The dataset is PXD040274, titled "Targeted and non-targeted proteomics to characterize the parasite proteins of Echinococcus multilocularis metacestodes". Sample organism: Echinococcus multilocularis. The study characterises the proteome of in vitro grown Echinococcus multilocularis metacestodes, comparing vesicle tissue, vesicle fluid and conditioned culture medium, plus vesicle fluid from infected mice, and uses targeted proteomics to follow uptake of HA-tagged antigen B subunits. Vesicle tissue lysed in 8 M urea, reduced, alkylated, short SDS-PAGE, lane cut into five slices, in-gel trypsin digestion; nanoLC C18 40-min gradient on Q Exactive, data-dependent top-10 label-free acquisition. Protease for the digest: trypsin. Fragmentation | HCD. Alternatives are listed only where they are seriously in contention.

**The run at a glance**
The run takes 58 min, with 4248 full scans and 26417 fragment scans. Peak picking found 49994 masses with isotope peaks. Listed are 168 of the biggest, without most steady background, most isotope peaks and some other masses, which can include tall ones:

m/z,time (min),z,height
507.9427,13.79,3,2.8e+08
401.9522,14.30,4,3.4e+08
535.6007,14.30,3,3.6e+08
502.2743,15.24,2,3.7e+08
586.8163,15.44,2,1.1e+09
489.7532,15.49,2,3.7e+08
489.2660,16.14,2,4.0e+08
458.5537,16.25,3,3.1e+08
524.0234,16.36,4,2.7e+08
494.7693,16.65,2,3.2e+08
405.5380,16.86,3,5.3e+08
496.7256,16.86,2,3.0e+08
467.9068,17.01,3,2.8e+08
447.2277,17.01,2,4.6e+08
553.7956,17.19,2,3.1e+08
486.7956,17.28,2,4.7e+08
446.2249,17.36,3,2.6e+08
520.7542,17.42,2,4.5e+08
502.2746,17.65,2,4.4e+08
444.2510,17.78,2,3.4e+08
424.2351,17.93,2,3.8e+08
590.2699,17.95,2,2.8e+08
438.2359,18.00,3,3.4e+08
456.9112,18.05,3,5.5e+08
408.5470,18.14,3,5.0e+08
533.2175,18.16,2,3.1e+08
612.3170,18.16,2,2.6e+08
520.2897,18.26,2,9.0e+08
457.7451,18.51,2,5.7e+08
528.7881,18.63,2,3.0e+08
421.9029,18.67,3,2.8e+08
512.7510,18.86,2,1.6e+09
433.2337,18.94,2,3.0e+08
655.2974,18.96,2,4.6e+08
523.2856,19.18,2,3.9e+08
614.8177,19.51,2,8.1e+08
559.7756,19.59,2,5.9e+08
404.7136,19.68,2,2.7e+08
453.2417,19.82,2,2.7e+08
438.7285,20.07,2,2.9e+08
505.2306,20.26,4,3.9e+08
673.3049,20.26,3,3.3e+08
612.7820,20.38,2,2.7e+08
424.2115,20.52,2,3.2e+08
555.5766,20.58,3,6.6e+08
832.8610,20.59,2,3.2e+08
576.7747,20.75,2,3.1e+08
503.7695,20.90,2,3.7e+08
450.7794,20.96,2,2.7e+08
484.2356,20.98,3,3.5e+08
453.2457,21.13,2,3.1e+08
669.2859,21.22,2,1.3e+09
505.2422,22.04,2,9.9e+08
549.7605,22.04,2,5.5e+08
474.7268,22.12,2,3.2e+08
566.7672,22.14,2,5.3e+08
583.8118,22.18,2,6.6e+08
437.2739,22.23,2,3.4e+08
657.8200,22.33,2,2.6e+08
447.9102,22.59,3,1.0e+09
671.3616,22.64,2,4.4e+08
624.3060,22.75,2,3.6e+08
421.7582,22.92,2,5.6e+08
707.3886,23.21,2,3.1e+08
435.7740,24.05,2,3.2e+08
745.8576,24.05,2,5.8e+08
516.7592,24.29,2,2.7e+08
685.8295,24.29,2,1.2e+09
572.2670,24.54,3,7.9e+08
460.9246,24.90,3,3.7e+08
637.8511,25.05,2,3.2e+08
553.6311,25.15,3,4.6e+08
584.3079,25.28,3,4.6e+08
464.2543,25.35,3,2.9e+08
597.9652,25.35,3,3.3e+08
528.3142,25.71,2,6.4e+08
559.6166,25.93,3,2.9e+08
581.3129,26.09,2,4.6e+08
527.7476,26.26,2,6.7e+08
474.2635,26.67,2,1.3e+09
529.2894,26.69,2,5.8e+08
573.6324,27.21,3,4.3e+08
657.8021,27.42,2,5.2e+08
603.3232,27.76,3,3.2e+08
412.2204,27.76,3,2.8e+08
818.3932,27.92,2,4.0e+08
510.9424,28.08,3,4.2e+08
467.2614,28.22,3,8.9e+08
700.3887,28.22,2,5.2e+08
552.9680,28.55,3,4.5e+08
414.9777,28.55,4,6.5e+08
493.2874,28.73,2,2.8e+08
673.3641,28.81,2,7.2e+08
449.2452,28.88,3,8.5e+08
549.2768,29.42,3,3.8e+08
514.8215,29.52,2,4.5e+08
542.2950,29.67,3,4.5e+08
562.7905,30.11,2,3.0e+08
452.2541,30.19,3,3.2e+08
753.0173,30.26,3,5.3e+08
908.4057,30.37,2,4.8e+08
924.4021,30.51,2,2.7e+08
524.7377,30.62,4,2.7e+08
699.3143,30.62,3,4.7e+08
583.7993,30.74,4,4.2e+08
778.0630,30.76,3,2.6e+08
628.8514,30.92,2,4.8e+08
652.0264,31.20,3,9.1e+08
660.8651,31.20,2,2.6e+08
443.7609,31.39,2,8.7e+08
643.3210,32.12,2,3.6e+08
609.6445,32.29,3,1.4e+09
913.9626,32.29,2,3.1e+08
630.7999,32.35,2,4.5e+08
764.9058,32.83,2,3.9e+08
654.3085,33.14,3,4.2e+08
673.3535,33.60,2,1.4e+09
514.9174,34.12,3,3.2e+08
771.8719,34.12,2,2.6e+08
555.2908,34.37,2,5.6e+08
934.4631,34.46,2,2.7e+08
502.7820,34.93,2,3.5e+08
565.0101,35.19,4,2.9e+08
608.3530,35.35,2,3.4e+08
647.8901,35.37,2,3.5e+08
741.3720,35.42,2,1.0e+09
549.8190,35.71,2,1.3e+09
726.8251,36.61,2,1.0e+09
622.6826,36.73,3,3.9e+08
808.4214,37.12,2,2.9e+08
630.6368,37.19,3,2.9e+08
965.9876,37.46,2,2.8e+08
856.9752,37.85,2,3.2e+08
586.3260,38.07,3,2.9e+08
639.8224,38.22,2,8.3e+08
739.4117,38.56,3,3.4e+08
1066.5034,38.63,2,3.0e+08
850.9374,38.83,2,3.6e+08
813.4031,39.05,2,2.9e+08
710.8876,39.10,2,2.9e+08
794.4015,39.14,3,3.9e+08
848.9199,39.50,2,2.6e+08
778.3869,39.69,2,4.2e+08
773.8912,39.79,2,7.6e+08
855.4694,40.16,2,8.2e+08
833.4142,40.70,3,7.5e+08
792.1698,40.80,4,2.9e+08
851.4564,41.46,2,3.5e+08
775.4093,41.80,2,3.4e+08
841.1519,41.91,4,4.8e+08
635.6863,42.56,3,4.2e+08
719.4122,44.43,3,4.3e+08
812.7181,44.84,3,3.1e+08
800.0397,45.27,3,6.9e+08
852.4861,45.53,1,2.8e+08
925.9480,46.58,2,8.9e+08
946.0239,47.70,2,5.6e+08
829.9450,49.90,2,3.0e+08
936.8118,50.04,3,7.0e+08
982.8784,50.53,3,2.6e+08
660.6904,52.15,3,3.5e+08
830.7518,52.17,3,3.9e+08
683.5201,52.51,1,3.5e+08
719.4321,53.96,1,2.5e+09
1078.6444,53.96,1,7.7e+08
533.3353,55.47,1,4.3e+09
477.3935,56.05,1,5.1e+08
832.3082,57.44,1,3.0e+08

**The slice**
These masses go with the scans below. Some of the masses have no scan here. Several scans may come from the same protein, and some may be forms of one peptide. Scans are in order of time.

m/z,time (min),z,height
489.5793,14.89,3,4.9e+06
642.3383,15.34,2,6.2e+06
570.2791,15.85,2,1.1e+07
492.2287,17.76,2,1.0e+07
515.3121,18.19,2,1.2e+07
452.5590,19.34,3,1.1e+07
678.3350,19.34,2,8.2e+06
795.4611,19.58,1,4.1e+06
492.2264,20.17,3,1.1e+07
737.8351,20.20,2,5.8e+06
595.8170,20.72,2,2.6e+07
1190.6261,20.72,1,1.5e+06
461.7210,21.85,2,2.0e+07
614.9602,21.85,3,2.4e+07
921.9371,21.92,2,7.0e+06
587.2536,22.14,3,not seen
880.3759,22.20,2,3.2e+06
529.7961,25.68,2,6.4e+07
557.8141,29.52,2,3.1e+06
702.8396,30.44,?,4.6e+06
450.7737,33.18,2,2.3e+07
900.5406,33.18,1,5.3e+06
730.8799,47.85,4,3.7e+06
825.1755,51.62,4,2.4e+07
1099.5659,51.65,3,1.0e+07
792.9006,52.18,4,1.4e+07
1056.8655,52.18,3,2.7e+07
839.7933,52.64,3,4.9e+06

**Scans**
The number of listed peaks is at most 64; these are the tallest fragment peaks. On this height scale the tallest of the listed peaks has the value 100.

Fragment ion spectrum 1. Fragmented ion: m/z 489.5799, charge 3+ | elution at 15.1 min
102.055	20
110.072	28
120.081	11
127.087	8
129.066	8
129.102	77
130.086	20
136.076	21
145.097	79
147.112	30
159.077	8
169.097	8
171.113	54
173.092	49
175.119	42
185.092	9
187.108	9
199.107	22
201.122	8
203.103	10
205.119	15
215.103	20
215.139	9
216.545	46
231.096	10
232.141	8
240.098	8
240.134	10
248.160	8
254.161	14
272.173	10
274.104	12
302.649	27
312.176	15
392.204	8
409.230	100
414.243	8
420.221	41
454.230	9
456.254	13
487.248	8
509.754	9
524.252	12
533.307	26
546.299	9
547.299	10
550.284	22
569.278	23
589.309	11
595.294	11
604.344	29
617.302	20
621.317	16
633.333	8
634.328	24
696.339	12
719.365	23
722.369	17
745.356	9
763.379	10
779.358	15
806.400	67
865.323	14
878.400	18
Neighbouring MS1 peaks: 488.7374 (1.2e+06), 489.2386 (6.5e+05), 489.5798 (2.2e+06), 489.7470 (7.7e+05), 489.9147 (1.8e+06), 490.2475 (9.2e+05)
Possible sequences:
- RPFSEQTASQSTK [0.99]
Fragment matches: y(1) at 147.112; y(2) at 248.160; y(5) at 550.284; y(6) at 621.317; y(7) at 722.369; b(2) at 254.161; b(3)^2 at 201.122; b(5) at 617.302; b(6) at 745.356; y(1)-18 at 129.102; y(1)-17 at 130.086; y(6)-17^2 at 302.649; a(5) at 589.309; immonium E at 102.055; immonium F at 120.081

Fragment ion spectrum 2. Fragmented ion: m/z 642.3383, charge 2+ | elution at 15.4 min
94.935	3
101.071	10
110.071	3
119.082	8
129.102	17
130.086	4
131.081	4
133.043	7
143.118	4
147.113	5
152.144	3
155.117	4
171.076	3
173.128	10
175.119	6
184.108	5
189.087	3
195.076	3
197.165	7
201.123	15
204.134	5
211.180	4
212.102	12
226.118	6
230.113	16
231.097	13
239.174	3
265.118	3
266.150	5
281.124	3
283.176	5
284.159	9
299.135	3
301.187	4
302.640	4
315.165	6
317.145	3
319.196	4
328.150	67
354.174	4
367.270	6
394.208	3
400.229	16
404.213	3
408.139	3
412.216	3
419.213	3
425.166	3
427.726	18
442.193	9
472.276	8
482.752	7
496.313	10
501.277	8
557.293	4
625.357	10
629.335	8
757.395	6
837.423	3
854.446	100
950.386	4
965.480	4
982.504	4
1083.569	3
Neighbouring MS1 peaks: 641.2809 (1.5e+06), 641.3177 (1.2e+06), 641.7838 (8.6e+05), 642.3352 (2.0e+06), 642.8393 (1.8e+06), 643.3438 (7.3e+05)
Possible sequences:
- LSTQPQQTPQR [0.99]
Fragment matches: y(1) at 175.119; y(3) at 400.229; y(4) at 501.277; y(5) at 629.335; y(6) at 757.395; y(7) at 854.446; y(7)^2 at 427.726; y(8) at 982.504; b(2) at 201.123; y(7)-17 at 837.423; y(7)-17^2 at 419.213; y(8)-17 at 965.480; y(8)-18^2 at 482.752; b(3)-18 at 284.159; b(4)-18 at 412.216; a(2) at 173.128; internal ST-18 at 171.076; internal ST at 189.087; internal TQ-18 at 212.102; internal QP at 226.118; internal TQ at 230.113; internal STQ-18 at 299.135; internal STQ at 317.145; internal QPQ at 354.174; immonium Q at 101.071

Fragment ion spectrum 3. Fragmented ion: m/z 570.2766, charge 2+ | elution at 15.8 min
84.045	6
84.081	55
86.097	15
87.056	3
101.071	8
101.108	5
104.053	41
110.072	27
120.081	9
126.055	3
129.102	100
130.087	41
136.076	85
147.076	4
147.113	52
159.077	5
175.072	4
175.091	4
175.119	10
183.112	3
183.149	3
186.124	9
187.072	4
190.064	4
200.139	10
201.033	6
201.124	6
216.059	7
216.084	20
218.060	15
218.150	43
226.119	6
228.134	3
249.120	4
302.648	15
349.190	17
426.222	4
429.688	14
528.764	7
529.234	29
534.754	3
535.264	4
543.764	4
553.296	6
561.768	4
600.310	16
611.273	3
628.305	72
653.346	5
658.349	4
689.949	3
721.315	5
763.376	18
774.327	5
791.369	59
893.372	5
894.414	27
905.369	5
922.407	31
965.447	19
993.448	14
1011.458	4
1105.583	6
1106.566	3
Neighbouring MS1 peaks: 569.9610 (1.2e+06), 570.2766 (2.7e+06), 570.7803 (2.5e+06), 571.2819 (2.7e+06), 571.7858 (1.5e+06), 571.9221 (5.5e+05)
Possible sequences:
- REENVYMAK [0.90]
Fragment matches: y(1) at 147.113; y(2) at 218.150; y(3) at 349.190; b(4) at 529.234; b(5) at 628.305; b(6) at 791.369; b(7) at 922.407; b(8) at 993.448; y(1)-18 at 129.102; y(1)-17 at 130.087; y(2)-18 at 200.139; y(2)-17 at 201.124; y(8)-18 at 965.447; b(5)-17 at 611.273; a(5) at 600.310; a(6) at 763.376; a(7) at 894.414; prec-17^2 at 561.768; immonium E-18 at 84.045; immonium K-17 at 84.081; immonium N at 87.056; immonium K at 101.108; immonium M at 104.053; immonium Y at 136.076

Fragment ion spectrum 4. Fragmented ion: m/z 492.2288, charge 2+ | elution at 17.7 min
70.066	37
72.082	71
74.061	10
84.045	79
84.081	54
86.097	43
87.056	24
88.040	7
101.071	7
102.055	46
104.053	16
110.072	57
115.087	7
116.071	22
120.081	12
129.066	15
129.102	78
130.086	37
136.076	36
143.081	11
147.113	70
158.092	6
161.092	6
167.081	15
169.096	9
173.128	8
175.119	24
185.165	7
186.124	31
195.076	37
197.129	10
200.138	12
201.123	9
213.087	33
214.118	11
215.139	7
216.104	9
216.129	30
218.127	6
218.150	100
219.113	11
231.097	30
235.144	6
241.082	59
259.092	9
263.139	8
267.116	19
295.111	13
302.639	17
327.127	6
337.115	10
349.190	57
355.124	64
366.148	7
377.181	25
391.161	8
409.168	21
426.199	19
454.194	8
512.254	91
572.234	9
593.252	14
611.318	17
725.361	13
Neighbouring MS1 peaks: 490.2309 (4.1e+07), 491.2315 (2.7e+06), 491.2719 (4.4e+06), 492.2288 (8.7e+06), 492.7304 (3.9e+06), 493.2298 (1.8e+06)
Against scan 3, the neutral mass is about 156.10 Da lighter. The peaks in common include that scan's y(1), y(2) and y(3).
Possible sequences:
- EENVYMAK [0.99]
Fragment matches: y(1) at 147.113; y(2) at 218.150; y(3) at 349.190; y(4) at 512.254; y(5) at 611.318; y(6) at 725.361; b(2) at 259.092; y(1)-18 at 129.102; y(1)-17 at 130.086; y(2)-18 at 200.138; y(2)-17 at 201.123; b(2)-18 at 241.082; b(3)-18 at 355.124; b(4)-18 at 454.194; a(1) at 102.055; a(2) at 231.097; internal NV-28 at 186.124; internal NV at 214.118; internal VY-28 at 235.144; internal VY at 263.139; internal YM-28 at 267.116; internal YM at 295.111; internal YMA at 366.148; internal NVY at 377.181; immonium V at 72.082; immonium E-18 at 84.045; immonium K-17 at 84.081; immonium N at 87.056; immonium M at 104.053; immonium Y at 136.076

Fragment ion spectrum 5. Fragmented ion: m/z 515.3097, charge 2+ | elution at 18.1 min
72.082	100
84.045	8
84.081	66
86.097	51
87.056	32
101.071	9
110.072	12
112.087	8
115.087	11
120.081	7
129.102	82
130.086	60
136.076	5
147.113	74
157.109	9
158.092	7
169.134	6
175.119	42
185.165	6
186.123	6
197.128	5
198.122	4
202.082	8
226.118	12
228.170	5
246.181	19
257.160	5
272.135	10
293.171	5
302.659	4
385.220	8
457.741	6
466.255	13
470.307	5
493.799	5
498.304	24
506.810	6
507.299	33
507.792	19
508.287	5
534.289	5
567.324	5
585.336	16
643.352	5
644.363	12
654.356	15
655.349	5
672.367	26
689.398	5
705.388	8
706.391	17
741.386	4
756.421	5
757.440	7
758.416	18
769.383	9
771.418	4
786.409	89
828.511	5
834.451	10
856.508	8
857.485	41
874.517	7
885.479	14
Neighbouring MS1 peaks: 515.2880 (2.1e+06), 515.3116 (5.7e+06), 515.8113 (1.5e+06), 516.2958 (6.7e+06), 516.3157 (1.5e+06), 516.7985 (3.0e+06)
Possible sequences:
- SSLRLSAPAK [0.25]
- RSTVAQLVR [0.10]
- none of these [0.65]
Another sequence also explains some of the peaks.
Fragment matches, assuming the first: y(1) at 147.113; b(6) at 644.363; y(1)-18 at 129.102; y(1)-17 at 130.086; immonium K-17 at 84.081; immonium L/I at 86.097; immonium R-17 at 112.087

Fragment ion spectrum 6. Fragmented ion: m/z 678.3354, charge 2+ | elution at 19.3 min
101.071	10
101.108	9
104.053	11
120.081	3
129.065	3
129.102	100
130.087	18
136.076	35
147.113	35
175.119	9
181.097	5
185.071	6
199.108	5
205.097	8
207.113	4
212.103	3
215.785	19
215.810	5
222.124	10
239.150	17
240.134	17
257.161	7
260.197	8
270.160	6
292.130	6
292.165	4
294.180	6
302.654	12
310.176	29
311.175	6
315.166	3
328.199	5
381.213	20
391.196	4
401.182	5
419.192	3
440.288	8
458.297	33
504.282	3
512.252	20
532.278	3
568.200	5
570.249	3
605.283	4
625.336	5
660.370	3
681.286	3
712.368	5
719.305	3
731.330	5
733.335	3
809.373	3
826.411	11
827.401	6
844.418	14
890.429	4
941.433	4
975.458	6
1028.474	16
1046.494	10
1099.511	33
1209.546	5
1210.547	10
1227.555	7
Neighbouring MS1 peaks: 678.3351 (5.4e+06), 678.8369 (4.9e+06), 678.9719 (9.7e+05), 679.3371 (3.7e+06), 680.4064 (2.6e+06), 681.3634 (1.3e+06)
Possible sequences:
- KQASDNSLMAYK [0.99]
Fragment matches: y(1) at 147.113; y(2) at 310.176; y(3) at 381.213; y(4) at 512.252; y(5) at 625.336; y(6) at 712.368; y(7) at 826.411; y(8) at 941.433; y(9) at 1028.474; y(10) at 1099.511; y(11) at 1227.555; b(2) at 257.161; b(3) at 328.199; b(7) at 731.330; b(8) at 844.418; b(9) at 975.458; b(10) at 1046.494; b(11) at 1209.546; b(11)^2 at 605.283; y(1)-18 at 129.102; y(1)-17 at 130.087; y(2)-18 at 292.165; y(7)-17 at 809.373; y(11)-17 at 1210.547; b(2)-18 at 239.150; b(2)-17 at 240.134; b(3)-17 at 311.175; b(8)-17 at 827.401; a(1) at 101.108; internal NSL at 315.166; immonium Q at 101.071; immonium M at 104.053; immonium Y at 136.076

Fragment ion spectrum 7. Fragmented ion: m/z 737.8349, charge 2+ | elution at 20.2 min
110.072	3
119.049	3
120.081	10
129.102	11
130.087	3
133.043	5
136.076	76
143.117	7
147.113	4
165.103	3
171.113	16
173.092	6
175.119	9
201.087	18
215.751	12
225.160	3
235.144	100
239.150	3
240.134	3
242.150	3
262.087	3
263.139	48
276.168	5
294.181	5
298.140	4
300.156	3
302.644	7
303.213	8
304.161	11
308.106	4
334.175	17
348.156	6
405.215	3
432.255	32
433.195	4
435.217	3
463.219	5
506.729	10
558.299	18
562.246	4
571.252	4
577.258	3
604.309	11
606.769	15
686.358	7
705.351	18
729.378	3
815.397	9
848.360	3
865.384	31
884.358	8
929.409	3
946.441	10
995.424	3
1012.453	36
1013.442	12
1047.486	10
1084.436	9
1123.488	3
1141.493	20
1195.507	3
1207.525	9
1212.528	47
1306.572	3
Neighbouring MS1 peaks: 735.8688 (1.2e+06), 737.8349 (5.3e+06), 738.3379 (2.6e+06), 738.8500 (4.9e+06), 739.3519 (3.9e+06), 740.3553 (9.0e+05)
Possible sequences:
- YVAEFC[+57.0215]TGDERK [0.99]
Fragment matches: y(1) at 147.113; y(2) at 303.213; y(3) at 432.255; y(5) at 604.309; y(6) at 705.351; y(7) at 865.384; y(7)^2 at 433.195; y(8) at 1012.453; y(8)^2 at 506.729; y(9) at 1141.493; y(9)^2 at 571.252; y(10) at 1212.528; y(10)^2 at 606.769; b(2) at 263.139; b(3) at 334.175; b(4) at 463.219; y(1)-18 at 129.102; y(1)-17 at 130.087; y(7)-17 at 848.360; y(8)-17 at 995.424; y(9)-18 at 1123.488; y(9)-18^2 at 562.246; y(10)-17 at 1195.507; a(2) at 235.144; internal VA-28 at 143.117; internal VA at 171.113; internal AE-28 at 173.092; internal AE at 201.087; internal C[+57.0215]T at 262.087; internal VAE at 300.156; internal FC[+57.0215] at 308.106; internal AEF at 348.156; immonium F at 120.081; immonium C(cam) at 133.043; immonium Y at 136.076

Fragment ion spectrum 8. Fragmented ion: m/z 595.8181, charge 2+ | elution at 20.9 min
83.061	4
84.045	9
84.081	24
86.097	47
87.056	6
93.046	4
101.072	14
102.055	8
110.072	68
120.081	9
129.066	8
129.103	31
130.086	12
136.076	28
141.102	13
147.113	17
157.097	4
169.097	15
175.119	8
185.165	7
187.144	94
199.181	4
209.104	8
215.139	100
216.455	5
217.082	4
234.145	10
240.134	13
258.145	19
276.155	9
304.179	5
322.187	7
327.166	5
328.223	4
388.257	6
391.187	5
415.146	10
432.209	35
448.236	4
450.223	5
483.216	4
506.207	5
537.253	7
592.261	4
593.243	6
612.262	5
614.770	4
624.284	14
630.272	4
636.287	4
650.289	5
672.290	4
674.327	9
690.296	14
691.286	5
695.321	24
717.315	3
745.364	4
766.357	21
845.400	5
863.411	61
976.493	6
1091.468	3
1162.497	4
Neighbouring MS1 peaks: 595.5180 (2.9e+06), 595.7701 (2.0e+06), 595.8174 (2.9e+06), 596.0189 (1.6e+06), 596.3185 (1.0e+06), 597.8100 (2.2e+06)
Possible sequences:
- TLLPAASSSESK [0.99]
Fragment matches: y(1) at 147.113; y(2) at 234.145; y(4) at 450.223; y(5) at 537.253; y(6) at 624.284; y(7) at 695.321; y(8) at 766.357; y(9) at 863.411; y(9)^2 at 432.209; y(10) at 976.493; b(2) at 215.139; b(3) at 328.223; y(1)-18 at 129.103; y(1)-17 at 130.086; y(9)-18 at 845.400; a(2) at 187.144; internal PA-28 at 141.102; internal PA at 169.097; internal SE at 217.082; internal PAA at 240.134; internal PAAS at 327.166; immonium E-18 at 84.045; immonium K-17 at 84.081; immonium L/I at 86.097; immonium E at 102.055
Apparently also in the isolation window: AGYRPEASESNHLYNPSDDEK (4+), giving b(2) at 129.066; y(2) at 276.155; y(4) at 506.207; y(5) at 593.243; b(6) at 674.327; y(6) at 690.296; b(7) at 745.364

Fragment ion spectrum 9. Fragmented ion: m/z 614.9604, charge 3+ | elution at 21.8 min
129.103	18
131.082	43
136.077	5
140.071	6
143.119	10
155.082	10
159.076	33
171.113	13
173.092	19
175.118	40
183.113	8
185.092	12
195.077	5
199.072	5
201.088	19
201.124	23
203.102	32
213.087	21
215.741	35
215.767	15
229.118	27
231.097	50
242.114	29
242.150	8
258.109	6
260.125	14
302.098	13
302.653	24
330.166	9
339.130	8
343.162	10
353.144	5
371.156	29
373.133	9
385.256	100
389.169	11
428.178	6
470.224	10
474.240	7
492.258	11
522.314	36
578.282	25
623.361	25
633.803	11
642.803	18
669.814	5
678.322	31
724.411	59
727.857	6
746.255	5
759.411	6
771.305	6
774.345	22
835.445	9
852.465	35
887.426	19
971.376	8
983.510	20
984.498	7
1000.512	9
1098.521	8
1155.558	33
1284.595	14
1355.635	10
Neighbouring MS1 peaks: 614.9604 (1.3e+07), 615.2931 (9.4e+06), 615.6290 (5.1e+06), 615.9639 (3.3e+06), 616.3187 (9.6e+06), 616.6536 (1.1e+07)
Possible sequences:
- SATEVAEGDMQTTHPIR [0.99]
Fragment matches: y(1) at 175.118; y(3) at 385.256; y(4) at 522.314; y(5) at 623.361; y(6) at 724.411; y(7) at 852.465; y(8) at 983.510; y(8)^2 at 492.258; y(10) at 1155.558; y(10)^2 at 578.282; y(11) at 1284.595; y(11)^2 at 642.803; y(12) at 1355.635; y(12)^2 at 678.322; y(13)^2 at 727.857; b(2) at 159.076; b(3) at 260.125; b(4) at 389.169; y(7)-17 at 835.445; y(11)-18^2 at 633.803; y(12)-17^2 at 669.814; b(3)-18 at 242.114; b(4)-18 at 371.156; b(5)-18 at 470.224; a(2) at 131.082; internal VA-28 at 143.119; internal AT-18 at 155.082; internal VA at 171.113; internal AT at 173.092; internal TT-18 at 185.092; internal AE at 201.088; internal EV-28 at 201.124; internal TT at 203.102; internal TE-18 at 213.087; internal EV at 229.118; internal TE at 231.097; internal AEG at 258.109; internal EGD at 302.098; internal TEV at 330.166; internal AEGD at 373.133

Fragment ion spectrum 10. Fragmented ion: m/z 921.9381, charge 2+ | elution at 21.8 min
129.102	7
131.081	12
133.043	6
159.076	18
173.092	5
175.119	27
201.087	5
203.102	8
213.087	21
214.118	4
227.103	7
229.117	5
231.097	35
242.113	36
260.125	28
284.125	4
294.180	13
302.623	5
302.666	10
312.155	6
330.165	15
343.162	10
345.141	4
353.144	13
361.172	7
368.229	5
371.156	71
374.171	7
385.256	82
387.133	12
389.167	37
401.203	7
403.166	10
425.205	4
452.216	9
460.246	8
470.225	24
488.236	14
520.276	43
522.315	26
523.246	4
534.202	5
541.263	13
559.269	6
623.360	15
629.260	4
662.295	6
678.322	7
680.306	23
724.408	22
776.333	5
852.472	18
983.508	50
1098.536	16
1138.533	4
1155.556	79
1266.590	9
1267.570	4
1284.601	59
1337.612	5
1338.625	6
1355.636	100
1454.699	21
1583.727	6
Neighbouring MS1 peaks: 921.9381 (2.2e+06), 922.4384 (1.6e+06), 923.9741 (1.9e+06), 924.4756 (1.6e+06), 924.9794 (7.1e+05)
Same neutral mass as scan 9, at another charge and at about the same time. The peaks in common include scan 9's y(5), y(6), y(7), y(8), y(10), y(11), y(12) and y(12)^2.
Possible sequences:
- SATEVAEGDMQTTHPIR [0.99]
Fragment matches: y(1) at 175.119; y(3) at 385.256; y(4) at 522.315; y(5) at 623.360; y(6) at 724.408; y(7) at 852.472; y(8) at 983.508; y(9) at 1098.536; y(10) at 1155.556; y(11) at 1284.601; y(12) at 1355.636; y(12)^2 at 678.322; y(13) at 1454.699; b(2) at 159.076; b(3) at 260.125; b(4) at 389.167; b(5) at 488.236; b(6) at 559.269; y(3)-17 at 368.229; y(10)-17 at 1138.533; y(11)-18 at 1266.590; y(11)-17 at 1267.570; b(3)-18 at 242.113; b(4)-18 at 371.156; b(5)-18 at 470.225; b(6)-18 at 541.263; a(2) at 131.081; a(4) at 361.172; internal AT at 173.092; internal AE at 201.087; internal TT at 203.102; internal TE-18 at 213.087; internal EV at 229.117; internal TE at 231.097; internal TEV-18 at 312.155; internal TEV at 330.165; internal ATEV at 401.203

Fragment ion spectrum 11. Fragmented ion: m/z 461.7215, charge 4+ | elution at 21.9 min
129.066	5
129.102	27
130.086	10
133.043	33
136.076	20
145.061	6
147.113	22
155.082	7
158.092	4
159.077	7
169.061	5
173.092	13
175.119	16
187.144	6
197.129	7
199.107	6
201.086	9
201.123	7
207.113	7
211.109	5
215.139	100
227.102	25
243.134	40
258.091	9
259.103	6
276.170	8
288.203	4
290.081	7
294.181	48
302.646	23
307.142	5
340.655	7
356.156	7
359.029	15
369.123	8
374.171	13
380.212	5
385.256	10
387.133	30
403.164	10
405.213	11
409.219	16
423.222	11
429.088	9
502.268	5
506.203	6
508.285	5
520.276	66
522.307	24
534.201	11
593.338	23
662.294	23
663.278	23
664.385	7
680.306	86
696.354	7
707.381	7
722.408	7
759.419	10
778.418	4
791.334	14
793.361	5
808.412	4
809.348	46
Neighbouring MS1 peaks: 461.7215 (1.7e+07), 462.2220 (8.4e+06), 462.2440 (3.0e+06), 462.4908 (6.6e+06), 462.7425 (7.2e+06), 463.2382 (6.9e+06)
Possible sequences:
- SATEVAEGDMQTTHPIR at M+1 [0.45]
- none of these [0.55]
Fragment matches: y(1) at 175.119; y(2) at 288.203; y(3) at 385.256; b(2) at 159.077; y(1)-17 at 158.092; y(6)-17 at 707.381

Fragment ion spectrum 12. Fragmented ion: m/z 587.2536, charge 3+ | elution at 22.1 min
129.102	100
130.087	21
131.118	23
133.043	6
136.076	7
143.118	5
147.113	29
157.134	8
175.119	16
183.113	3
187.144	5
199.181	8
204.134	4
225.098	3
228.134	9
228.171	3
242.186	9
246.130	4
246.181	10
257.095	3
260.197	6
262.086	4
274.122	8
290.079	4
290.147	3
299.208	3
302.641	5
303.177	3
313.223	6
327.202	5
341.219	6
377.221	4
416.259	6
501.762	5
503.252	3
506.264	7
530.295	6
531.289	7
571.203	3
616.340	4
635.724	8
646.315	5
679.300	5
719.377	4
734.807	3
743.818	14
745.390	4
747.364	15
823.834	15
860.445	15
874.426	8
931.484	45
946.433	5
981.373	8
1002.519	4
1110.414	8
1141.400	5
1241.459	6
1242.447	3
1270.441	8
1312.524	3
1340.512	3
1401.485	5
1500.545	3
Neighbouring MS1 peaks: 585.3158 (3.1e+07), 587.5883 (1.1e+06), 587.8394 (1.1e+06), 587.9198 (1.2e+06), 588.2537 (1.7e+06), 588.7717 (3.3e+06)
Possible sequences:
- LC[+57.0215]EQC[+57.0215]ERYDEMVK [0.99]
Fragment matches: y(1) at 147.113; y(2) at 246.181; y(3) at 377.221; y(4) at 506.264; y(10)^2 at 679.300; y(11)^2 at 743.818; y(12)^2 at 823.834; b(2) at 274.122; y(1)-18 at 129.102; y(1)-17 at 130.087; y(2)-18 at 228.171; y(11)-18^2 at 734.807; a(2) at 246.130; immonium C(cam) at 133.043; immonium Y at 136.076

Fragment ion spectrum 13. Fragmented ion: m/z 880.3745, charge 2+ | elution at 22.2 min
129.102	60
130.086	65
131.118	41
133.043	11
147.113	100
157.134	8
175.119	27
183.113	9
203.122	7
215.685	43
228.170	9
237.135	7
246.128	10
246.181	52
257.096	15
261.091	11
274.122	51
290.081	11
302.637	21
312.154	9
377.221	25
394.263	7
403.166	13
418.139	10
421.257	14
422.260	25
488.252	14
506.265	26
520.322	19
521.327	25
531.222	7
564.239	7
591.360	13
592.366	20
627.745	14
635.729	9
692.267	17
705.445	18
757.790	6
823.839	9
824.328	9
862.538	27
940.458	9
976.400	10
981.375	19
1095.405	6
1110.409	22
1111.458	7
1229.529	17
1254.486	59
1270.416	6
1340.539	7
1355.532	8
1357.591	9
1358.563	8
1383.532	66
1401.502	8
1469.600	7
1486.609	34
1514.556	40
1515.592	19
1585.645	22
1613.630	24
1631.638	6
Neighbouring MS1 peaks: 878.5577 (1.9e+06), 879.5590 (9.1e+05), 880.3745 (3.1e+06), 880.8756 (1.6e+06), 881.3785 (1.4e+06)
The same neutral mass as scan 12, at another charge and at about the same time. The peaks in common include scan 12's b(2), y(1), y(2), y(3), y(4) and y(12)^2.
Possible sequences:
- LC[+57.0215]EQC[+57.0215]ERYDEMVK [0.99]
Fragment matches: y(1) at 147.113; y(2) at 246.181; y(3) at 377.221; y(4) at 506.265; y(7) at 940.458; y(9) at 1229.529; y(10) at 1357.591; y(11) at 1486.609; y(12)^2 at 823.839; b(2) at 274.122; b(3) at 403.166; b(4) at 531.222; b(7) at 976.400; b(9) at 1254.486; b(9)^2 at 627.745; b(10) at 1383.532; b(10)^2 at 692.267; b(11) at 1514.556; b(11)^2 at 757.790; b(12) at 1613.630; y(1)-18 at 129.102; y(1)-17 at 130.086; y(2)-18 at 228.170; y(4)-18 at 488.252; y(11)-17 at 1469.600; a(2) at 246.128; a(10) at 1355.532; a(12) at 1585.645; internal EM at 261.091; internal C[+57.0215]E at 290.081; internal C[+57.0215]EQ at 418.139; internal ERYD at 564.239; immonium C(cam) at 133.043

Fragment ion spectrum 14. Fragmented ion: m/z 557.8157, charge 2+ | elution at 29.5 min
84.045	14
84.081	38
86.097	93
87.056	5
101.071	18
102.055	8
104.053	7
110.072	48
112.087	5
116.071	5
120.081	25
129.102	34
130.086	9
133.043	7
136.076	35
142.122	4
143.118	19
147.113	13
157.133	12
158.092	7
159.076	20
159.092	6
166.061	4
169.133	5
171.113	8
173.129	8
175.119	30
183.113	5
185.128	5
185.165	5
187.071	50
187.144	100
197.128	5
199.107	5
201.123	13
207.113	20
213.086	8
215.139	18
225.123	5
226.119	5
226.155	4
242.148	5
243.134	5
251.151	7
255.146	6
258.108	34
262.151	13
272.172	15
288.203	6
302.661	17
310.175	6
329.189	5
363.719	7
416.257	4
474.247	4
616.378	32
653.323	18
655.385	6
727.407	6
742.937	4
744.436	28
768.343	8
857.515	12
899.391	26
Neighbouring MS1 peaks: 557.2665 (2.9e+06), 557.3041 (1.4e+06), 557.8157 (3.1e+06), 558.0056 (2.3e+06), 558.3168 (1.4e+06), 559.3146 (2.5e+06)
Possible sequences:
- DAALQSLQLR [0.99]
Fragment matches: y(1) at 175.119; y(2) at 288.203; y(3) at 416.257; y(5) at 616.378; y(6) at 744.436; y(7) at 857.515; b(2) at 187.071; b(3) at 258.108; y(1)-17 at 158.092; y(6)-17 at 727.407; y(6)-18^2 at 363.719; a(2) at 159.076; immonium Q-17 at 84.045; immonium L/I at 86.097; immonium Q at 101.071; immonium R-17 at 112.087

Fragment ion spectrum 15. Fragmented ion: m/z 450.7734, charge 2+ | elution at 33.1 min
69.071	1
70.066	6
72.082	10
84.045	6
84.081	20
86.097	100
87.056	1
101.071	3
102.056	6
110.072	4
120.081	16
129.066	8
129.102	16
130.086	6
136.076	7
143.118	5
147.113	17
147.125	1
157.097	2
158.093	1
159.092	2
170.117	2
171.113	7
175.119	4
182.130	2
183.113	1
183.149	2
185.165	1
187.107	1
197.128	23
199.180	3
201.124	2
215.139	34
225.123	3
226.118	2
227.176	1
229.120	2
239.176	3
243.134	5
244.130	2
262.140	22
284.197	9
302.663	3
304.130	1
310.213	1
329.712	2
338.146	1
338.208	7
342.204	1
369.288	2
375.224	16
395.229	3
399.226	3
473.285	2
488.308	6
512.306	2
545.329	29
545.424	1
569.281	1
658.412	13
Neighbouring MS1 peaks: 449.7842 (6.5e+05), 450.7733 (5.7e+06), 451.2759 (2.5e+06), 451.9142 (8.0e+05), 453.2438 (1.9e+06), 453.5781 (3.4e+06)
Possible sequences:
- EILGLLDK [0.99]
Fragment matches: y(1) at 147.113; y(2) at 262.140; y(3) at 375.224; y(4) at 488.308; y(5) at 545.329; y(6) at 658.412; y(6)^2 at 329.712; b(2) at 243.134; y(1)-18 at 129.102; y(1)-17 at 130.086; y(2)-18 at 244.130; b(2)-18 at 225.123; b(3)-18 at 338.208; b(4)-18 at 395.229; a(1) at 102.056; a(2) at 215.139; internal LG-28 at 143.118; internal LG at 171.113; internal IL-28 at 199.180; internal LD-28 at 201.124; internal IL at 227.176; internal LD at 229.120; internal ILG at 284.197; internal LLD at 342.204; internal GLLD at 399.226; immonium E-18 at 84.045; immonium K-17 at 84.081; immonium L/I at 86.097

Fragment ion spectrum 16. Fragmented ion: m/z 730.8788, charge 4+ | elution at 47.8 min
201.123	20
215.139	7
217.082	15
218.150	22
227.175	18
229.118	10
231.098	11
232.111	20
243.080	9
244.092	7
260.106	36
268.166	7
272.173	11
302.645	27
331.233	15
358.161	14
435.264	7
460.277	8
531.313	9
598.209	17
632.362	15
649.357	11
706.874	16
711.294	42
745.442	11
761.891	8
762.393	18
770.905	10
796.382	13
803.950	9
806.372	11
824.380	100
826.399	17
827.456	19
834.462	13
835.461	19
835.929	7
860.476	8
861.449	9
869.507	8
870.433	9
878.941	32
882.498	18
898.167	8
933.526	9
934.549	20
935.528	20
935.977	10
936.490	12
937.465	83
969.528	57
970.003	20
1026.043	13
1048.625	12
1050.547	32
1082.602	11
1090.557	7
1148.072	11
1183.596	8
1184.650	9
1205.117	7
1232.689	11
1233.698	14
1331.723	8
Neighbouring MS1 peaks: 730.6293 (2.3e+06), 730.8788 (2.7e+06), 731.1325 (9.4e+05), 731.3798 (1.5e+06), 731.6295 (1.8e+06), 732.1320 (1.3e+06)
Possible sequences:
- SEHEDLLLLLSEQDSQISHLTAELAK at M+1 [0.99]
Fragment matches: y(2) at 218.150; y(3) at 331.233; y(4) at 460.277; y(5) at 531.313; y(6) at 632.362; y(7) at 745.442; y(8) at 882.498; y(9) at 969.528; y(12)^2 at 649.357; y(13)^2 at 706.874; y(14)^2 at 770.905; y(16)^2 at 878.941; b(2) at 217.082; b(5) at 598.209; b(6) at 711.294; b(7) at 824.380; b(8) at 937.465; b(9) at 1050.547; y(2)-17 at 201.123; y(14)-18^2 at 761.891; y(14)-17^2 at 762.393; y(16)-17^2 at 870.433; b(7)-18 at 806.372; a(7) at 796.382; internal LT at 215.139; internal LL at 227.175; internal DL at 229.118; internal QD at 244.092; internal EDL at 358.161

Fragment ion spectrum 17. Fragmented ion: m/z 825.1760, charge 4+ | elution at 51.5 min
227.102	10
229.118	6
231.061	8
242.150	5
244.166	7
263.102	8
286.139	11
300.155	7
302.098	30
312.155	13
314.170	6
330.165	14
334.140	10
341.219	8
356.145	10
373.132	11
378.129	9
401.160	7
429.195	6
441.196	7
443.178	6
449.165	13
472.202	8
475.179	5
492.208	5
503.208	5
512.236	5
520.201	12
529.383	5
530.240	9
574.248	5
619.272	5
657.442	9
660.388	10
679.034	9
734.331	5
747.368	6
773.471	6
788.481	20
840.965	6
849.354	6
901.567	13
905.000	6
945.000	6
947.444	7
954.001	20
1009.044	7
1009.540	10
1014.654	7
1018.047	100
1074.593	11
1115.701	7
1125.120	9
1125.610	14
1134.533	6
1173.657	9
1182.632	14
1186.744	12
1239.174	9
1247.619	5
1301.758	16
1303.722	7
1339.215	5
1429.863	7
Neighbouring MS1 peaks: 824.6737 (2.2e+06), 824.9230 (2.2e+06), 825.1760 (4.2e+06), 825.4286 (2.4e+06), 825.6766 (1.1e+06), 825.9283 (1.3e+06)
Possible sequences: unidentified

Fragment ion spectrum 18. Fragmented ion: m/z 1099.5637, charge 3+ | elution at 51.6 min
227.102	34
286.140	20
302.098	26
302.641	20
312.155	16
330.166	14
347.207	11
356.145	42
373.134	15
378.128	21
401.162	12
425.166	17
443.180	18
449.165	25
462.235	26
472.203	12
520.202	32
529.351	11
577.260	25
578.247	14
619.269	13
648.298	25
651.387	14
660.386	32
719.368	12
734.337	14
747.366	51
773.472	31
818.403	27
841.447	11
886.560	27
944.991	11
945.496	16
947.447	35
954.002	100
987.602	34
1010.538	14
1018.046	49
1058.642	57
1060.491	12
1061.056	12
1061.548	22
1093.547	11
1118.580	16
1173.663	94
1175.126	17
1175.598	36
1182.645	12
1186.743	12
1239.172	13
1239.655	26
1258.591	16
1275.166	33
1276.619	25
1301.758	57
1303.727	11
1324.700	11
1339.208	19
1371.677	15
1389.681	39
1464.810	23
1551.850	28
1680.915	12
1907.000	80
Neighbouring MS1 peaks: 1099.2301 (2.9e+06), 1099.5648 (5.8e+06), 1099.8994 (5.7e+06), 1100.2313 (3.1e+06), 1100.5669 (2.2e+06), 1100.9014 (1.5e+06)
Possible sequences:
- KAFDDAVAELDTLPEESYKDATLIMQLLR at M+1 [0.99]
Fragment matches: y(4) at 529.351; y(5) at 660.386; y(6) at 773.472; y(7) at 886.560; y(8) at 987.602; y(9) at 1058.642; y(10) at 1173.663; y(11) at 1301.758; y(11)^2 at 651.387; y(12) at 1464.810; y(13) at 1551.850; y(14) at 1680.915; y(16) at 1907.000; y(16)^2 at 954.002; y(17)^2 at 1010.538; y(18)^2 at 1061.056; y(19)^2 at 1118.580; y(20)^2 at 1175.126; y(21)^2 at 1239.655; y(22)^2 at 1275.166; y(23)^2 at 1324.700; b(3) at 347.207; b(4) at 462.235; b(5) at 577.260; b(6) at 648.298; b(7) at 747.366; b(8) at 818.403; b(9) at 947.447; b(12) at 1276.619; b(13) at 1389.681; y(16)-18^2 at 944.991; y(16)-17^2 at 945.496; b(12)-18 at 1258.591; b(13)-18 at 1371.677; a(7) at 719.368; prec-17^3 at 1093.547; internal PE at 227.102; internal DAV at 286.140; internal DDA at 302.098; internal LDT-18 at 312.155; internal LDT at 330.166; internal PEE at 356.145; internal FDD at 378.128; internal PEES at 443.180; internal AFDD at 449.165; internal PEESYK at 734.337

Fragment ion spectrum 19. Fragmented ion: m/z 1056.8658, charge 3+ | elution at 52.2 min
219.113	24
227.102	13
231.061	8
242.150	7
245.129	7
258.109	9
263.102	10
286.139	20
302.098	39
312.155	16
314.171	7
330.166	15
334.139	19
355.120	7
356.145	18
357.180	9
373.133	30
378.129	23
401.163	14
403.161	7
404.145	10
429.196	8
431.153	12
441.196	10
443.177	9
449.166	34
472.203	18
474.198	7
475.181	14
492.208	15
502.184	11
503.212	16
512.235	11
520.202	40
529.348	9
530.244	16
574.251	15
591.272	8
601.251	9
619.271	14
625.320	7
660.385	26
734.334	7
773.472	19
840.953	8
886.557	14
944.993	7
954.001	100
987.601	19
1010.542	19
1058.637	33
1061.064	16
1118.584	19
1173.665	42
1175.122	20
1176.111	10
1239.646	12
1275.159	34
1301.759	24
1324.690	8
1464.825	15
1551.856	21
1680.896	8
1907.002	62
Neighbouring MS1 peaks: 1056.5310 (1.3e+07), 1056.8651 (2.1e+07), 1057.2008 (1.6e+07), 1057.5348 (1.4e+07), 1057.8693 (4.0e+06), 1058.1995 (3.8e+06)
Possible sequences:
- AFDDAVAELDTLPEESYKDATLIMQLLR at M+1 [0.99]
Fragment matches: y(4) at 529.348; y(5) at 660.385; y(6) at 773.472; y(7) at 886.557; y(8) at 987.601; y(9) at 1058.637; y(10) at 1173.665; y(11) at 1301.759; y(12) at 1464.825; y(13) at 1551.856; y(14) at 1680.896; y(14)^2 at 840.953; y(16) at 1907.002; y(16)^2 at 954.001; y(17)^2 at 1010.542; y(18)^2 at 1061.064; y(19)^2 at 1118.584; y(20)^2 at 1175.122; y(21)^2 at 1239.646; y(22)^2 at 1275.159; y(23)^2 at 1324.690; b(2) at 219.113; b(3) at 334.139; b(4) at 449.166; b(5) at 520.202; b(6) at 619.271; y(16)-18^2 at 944.993; b(4)-18 at 431.153; a(5) at 492.208; internal PE at 227.102; internal DD at 231.061; internal QL at 242.150; internal FD at 263.102; internal DAV at 286.139; internal DDA at 302.098; internal LDT-18 at 312.155; internal AEL at 314.171; internal LDT at 330.166; internal PEE at 356.145; internal FDD at 378.129; internal DDAV at 401.163; internal AELD at 429.196; internal PEES at 443.177; internal PEESYK at 734.334

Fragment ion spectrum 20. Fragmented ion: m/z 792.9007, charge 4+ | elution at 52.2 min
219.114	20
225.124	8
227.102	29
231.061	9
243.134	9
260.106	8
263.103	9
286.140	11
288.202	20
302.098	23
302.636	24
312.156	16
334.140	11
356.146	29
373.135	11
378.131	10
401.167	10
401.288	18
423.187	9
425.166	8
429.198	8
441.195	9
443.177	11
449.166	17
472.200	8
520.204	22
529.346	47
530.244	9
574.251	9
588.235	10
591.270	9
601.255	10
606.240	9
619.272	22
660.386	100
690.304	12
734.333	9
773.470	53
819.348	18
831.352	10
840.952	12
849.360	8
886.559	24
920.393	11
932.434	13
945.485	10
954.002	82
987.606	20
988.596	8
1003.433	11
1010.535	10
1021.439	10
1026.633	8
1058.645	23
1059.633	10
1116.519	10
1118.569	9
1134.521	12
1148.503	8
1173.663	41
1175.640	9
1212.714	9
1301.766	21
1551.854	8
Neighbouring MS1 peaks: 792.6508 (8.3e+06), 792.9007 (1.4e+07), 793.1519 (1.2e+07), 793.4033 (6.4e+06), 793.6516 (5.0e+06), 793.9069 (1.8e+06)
Possible sequences:
- AFDDAVAELDTLPEESYKDATLIMQLLR at M+1 [0.99]
Fragment matches: y(2) at 288.202; y(3) at 401.288; y(4) at 529.346; y(5) at 660.386; y(6) at 773.470; y(7) at 886.559; y(8) at 987.606; y(9) at 1058.645; y(10) at 1173.663; y(11) at 1301.766; y(13) at 1551.854; y(14)^2 at 840.952; y(16)^2 at 954.002; y(17)^2 at 1010.535; y(19)^2 at 1118.569; y(25)^3 at 945.485; b(2) at 219.114; b(3) at 334.140; b(4) at 449.166; b(5) at 520.204; b(6) at 619.272; b(7) at 690.304; b(8) at 819.348; b(9) at 932.434; b(11) at 1148.503; b(6)-18 at 601.255; internal EL-18 at 225.124; internal PE at 227.102; internal DD at 231.061; internal EL at 243.134; internal MQ at 260.106; internal FD at 263.103; internal DAV at 286.140; internal DDA at 302.098; internal PEE at 356.146; internal FDD at 378.131; internal DDAV at 401.167; internal AELD at 429.198; internal PEES at 443.177; internal PEESY at 606.240; internal PEESYK at 734.333

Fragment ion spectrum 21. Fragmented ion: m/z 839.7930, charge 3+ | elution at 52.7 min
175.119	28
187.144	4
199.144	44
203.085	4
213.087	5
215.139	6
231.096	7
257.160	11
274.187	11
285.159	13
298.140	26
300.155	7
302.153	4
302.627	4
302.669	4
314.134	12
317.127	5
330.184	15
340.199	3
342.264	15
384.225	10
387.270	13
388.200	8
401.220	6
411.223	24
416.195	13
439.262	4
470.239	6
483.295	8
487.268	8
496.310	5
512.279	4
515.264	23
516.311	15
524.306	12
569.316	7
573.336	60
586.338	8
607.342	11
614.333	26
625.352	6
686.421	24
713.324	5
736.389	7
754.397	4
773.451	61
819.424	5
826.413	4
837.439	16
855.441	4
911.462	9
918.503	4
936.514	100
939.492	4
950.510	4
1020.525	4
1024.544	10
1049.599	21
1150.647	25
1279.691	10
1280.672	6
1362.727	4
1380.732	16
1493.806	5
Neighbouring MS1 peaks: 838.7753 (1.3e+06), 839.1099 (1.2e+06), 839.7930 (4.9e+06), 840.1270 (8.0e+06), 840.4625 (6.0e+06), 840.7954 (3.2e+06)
Possible sequences:
- VVMAGGVPAELLTETLYSLGEIVR [0.99]
Fragment matches: y(1) at 175.119; y(2) at 274.187; y(3) at 387.270; y(4) at 516.311; y(5) at 573.336; y(6) at 686.421; y(7) at 773.451; y(8) at 936.514; y(9) at 1049.599; y(10) at 1150.647; y(11) at 1279.691; y(12) at 1380.732; y(13) at 1493.806; b(2) at 199.144; b(3) at 330.184; b(4) at 401.220; b(6) at 515.264; b(7) at 614.333; b(10) at 911.462; b(11) at 1024.544; y(2)-17 at 257.160; y(8)-18 at 918.503; y(12)-18 at 1362.727; a(6) at 487.268; a(7) at 586.338; internal LT-28 at 187.144; internal MA at 203.085; internal TE-18 at 213.087; internal LT at 215.139; internal TE at 231.096; internal PAE at 298.140; internal LGE at 300.155; internal VMA at 302.153; internal MAGG at 317.127; internal PAEL at 411.223; internal PAELL at 524.306; internal PAELLT at 625.352

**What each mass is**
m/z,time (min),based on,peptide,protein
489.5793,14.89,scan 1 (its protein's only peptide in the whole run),RPFSEQTASQSTK,WD repeat containing protein 59 (A0A087VYZ6) (rests on one peptide)
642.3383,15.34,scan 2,LSTQPQQTPQR,Locus tagral vesicular transport factor p115 (A0A068Y3X1)
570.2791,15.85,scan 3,REENVYMAK,14-3-3 protein (A0A068Y0R4)
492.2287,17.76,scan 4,EENVYMAK,14-3-3 protein (A0A068Y0R4)
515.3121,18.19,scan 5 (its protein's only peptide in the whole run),SSLRLSAPAK (only a guess),"E3 ubiquitin protein ligase MARCH8 (A0A087VZZ9), if the peptide is right (rests on one peptide)"
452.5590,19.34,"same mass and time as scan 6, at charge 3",KQASDNSLMAYK,14-3-3 protein (A0A068Y0R4)
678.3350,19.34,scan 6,KQASDNSLMAYK,14-3-3 protein (A0A068Y0R4)
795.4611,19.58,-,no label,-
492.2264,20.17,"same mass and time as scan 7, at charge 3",YVAEFC[+57.0215]TGDERK,14-3-3 protein (A0A068Y0R4)
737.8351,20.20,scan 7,YVAEFC[+57.0215]TGDERK,14-3-3 protein (A0A068Y0R4)
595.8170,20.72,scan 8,TLLPAASSSESK,14-3-3 protein (A0A068Y0R4)
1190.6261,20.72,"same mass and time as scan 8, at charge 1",TLLPAASSSESK,14-3-3 protein (A0A068Y0R4)
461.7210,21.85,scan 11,SATEVAEGDMQTTHPIR at M+1 (only a guess),"14-3-3 protein (A0A068Y0R4), if the peptide is right"
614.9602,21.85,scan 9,SATEVAEGDMQTTHPIR,14-3-3 protein (A0A068Y0R4)
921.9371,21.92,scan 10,SATEVAEGDMQTTHPIR,14-3-3 protein (A0A068Y0R4)
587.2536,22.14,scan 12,LC[+57.0215]EQC[+57.0215]ERYDEMVK,14-3-3 protein (A0A068Y0R4)
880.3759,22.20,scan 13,LC[+57.0215]EQC[+57.0215]ERYDEMVK,14-3-3 protein (A0A068Y0R4)
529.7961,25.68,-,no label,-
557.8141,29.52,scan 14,DAALQSLQLR,Locus tagral vesicular transport factor p115 (A0A068Y3X1)
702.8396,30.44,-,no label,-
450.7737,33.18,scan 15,EILGLLDK,14-3-3 protein (A0A068Y0R4)
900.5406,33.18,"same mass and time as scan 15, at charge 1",EILGLLDK,14-3-3 protein (A0A068Y0R4)
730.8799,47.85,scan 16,SEHEDLLLLLSEQDSQISHLTAELAK at M+1,Locus tagral vesicular transport factor p115 (A0A068Y3X1)
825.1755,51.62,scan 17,no label,-
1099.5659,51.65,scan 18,KAFDDAVAELDTLPEESYKDATLIMQLLR at M+1,14-3-3 protein (A0A068Y0R4)
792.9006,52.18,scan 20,AFDDAVAELDTLPEESYKDATLIMQLLR at M+1,14-3-3 protein (A0A068Y0R4)
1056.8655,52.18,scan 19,AFDDAVAELDTLPEESYKDATLIMQLLR at M+1,14-3-3 protein (A0A068Y0R4)
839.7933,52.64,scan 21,VVMAGGVPAELLTETLYSLGEIVR,Locus tagral vesicular transport factor p115 (A0A068Y3X1)

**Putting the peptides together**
- Scans 2, 14, 16 and 21: 4 peptides of Locus tagral vesicular transport factor p115 (EmuJ_000698300, A0A068Y3X1). These scans cover residues 508-531, 894-903 and 973-1009 of its 1106 residues.
- Scans 3, 4, 6, 7, 8, 9, 10, 12, 13, 15, 18, 19 and 20: 10 peptides of 14-3-3 protein (EmuJ_001192500, A0A068Y0R4). These scans cover residues 7-28, 99-118, 131-170 and 197-225 of its 249 residues. Scan 11 may belong here too.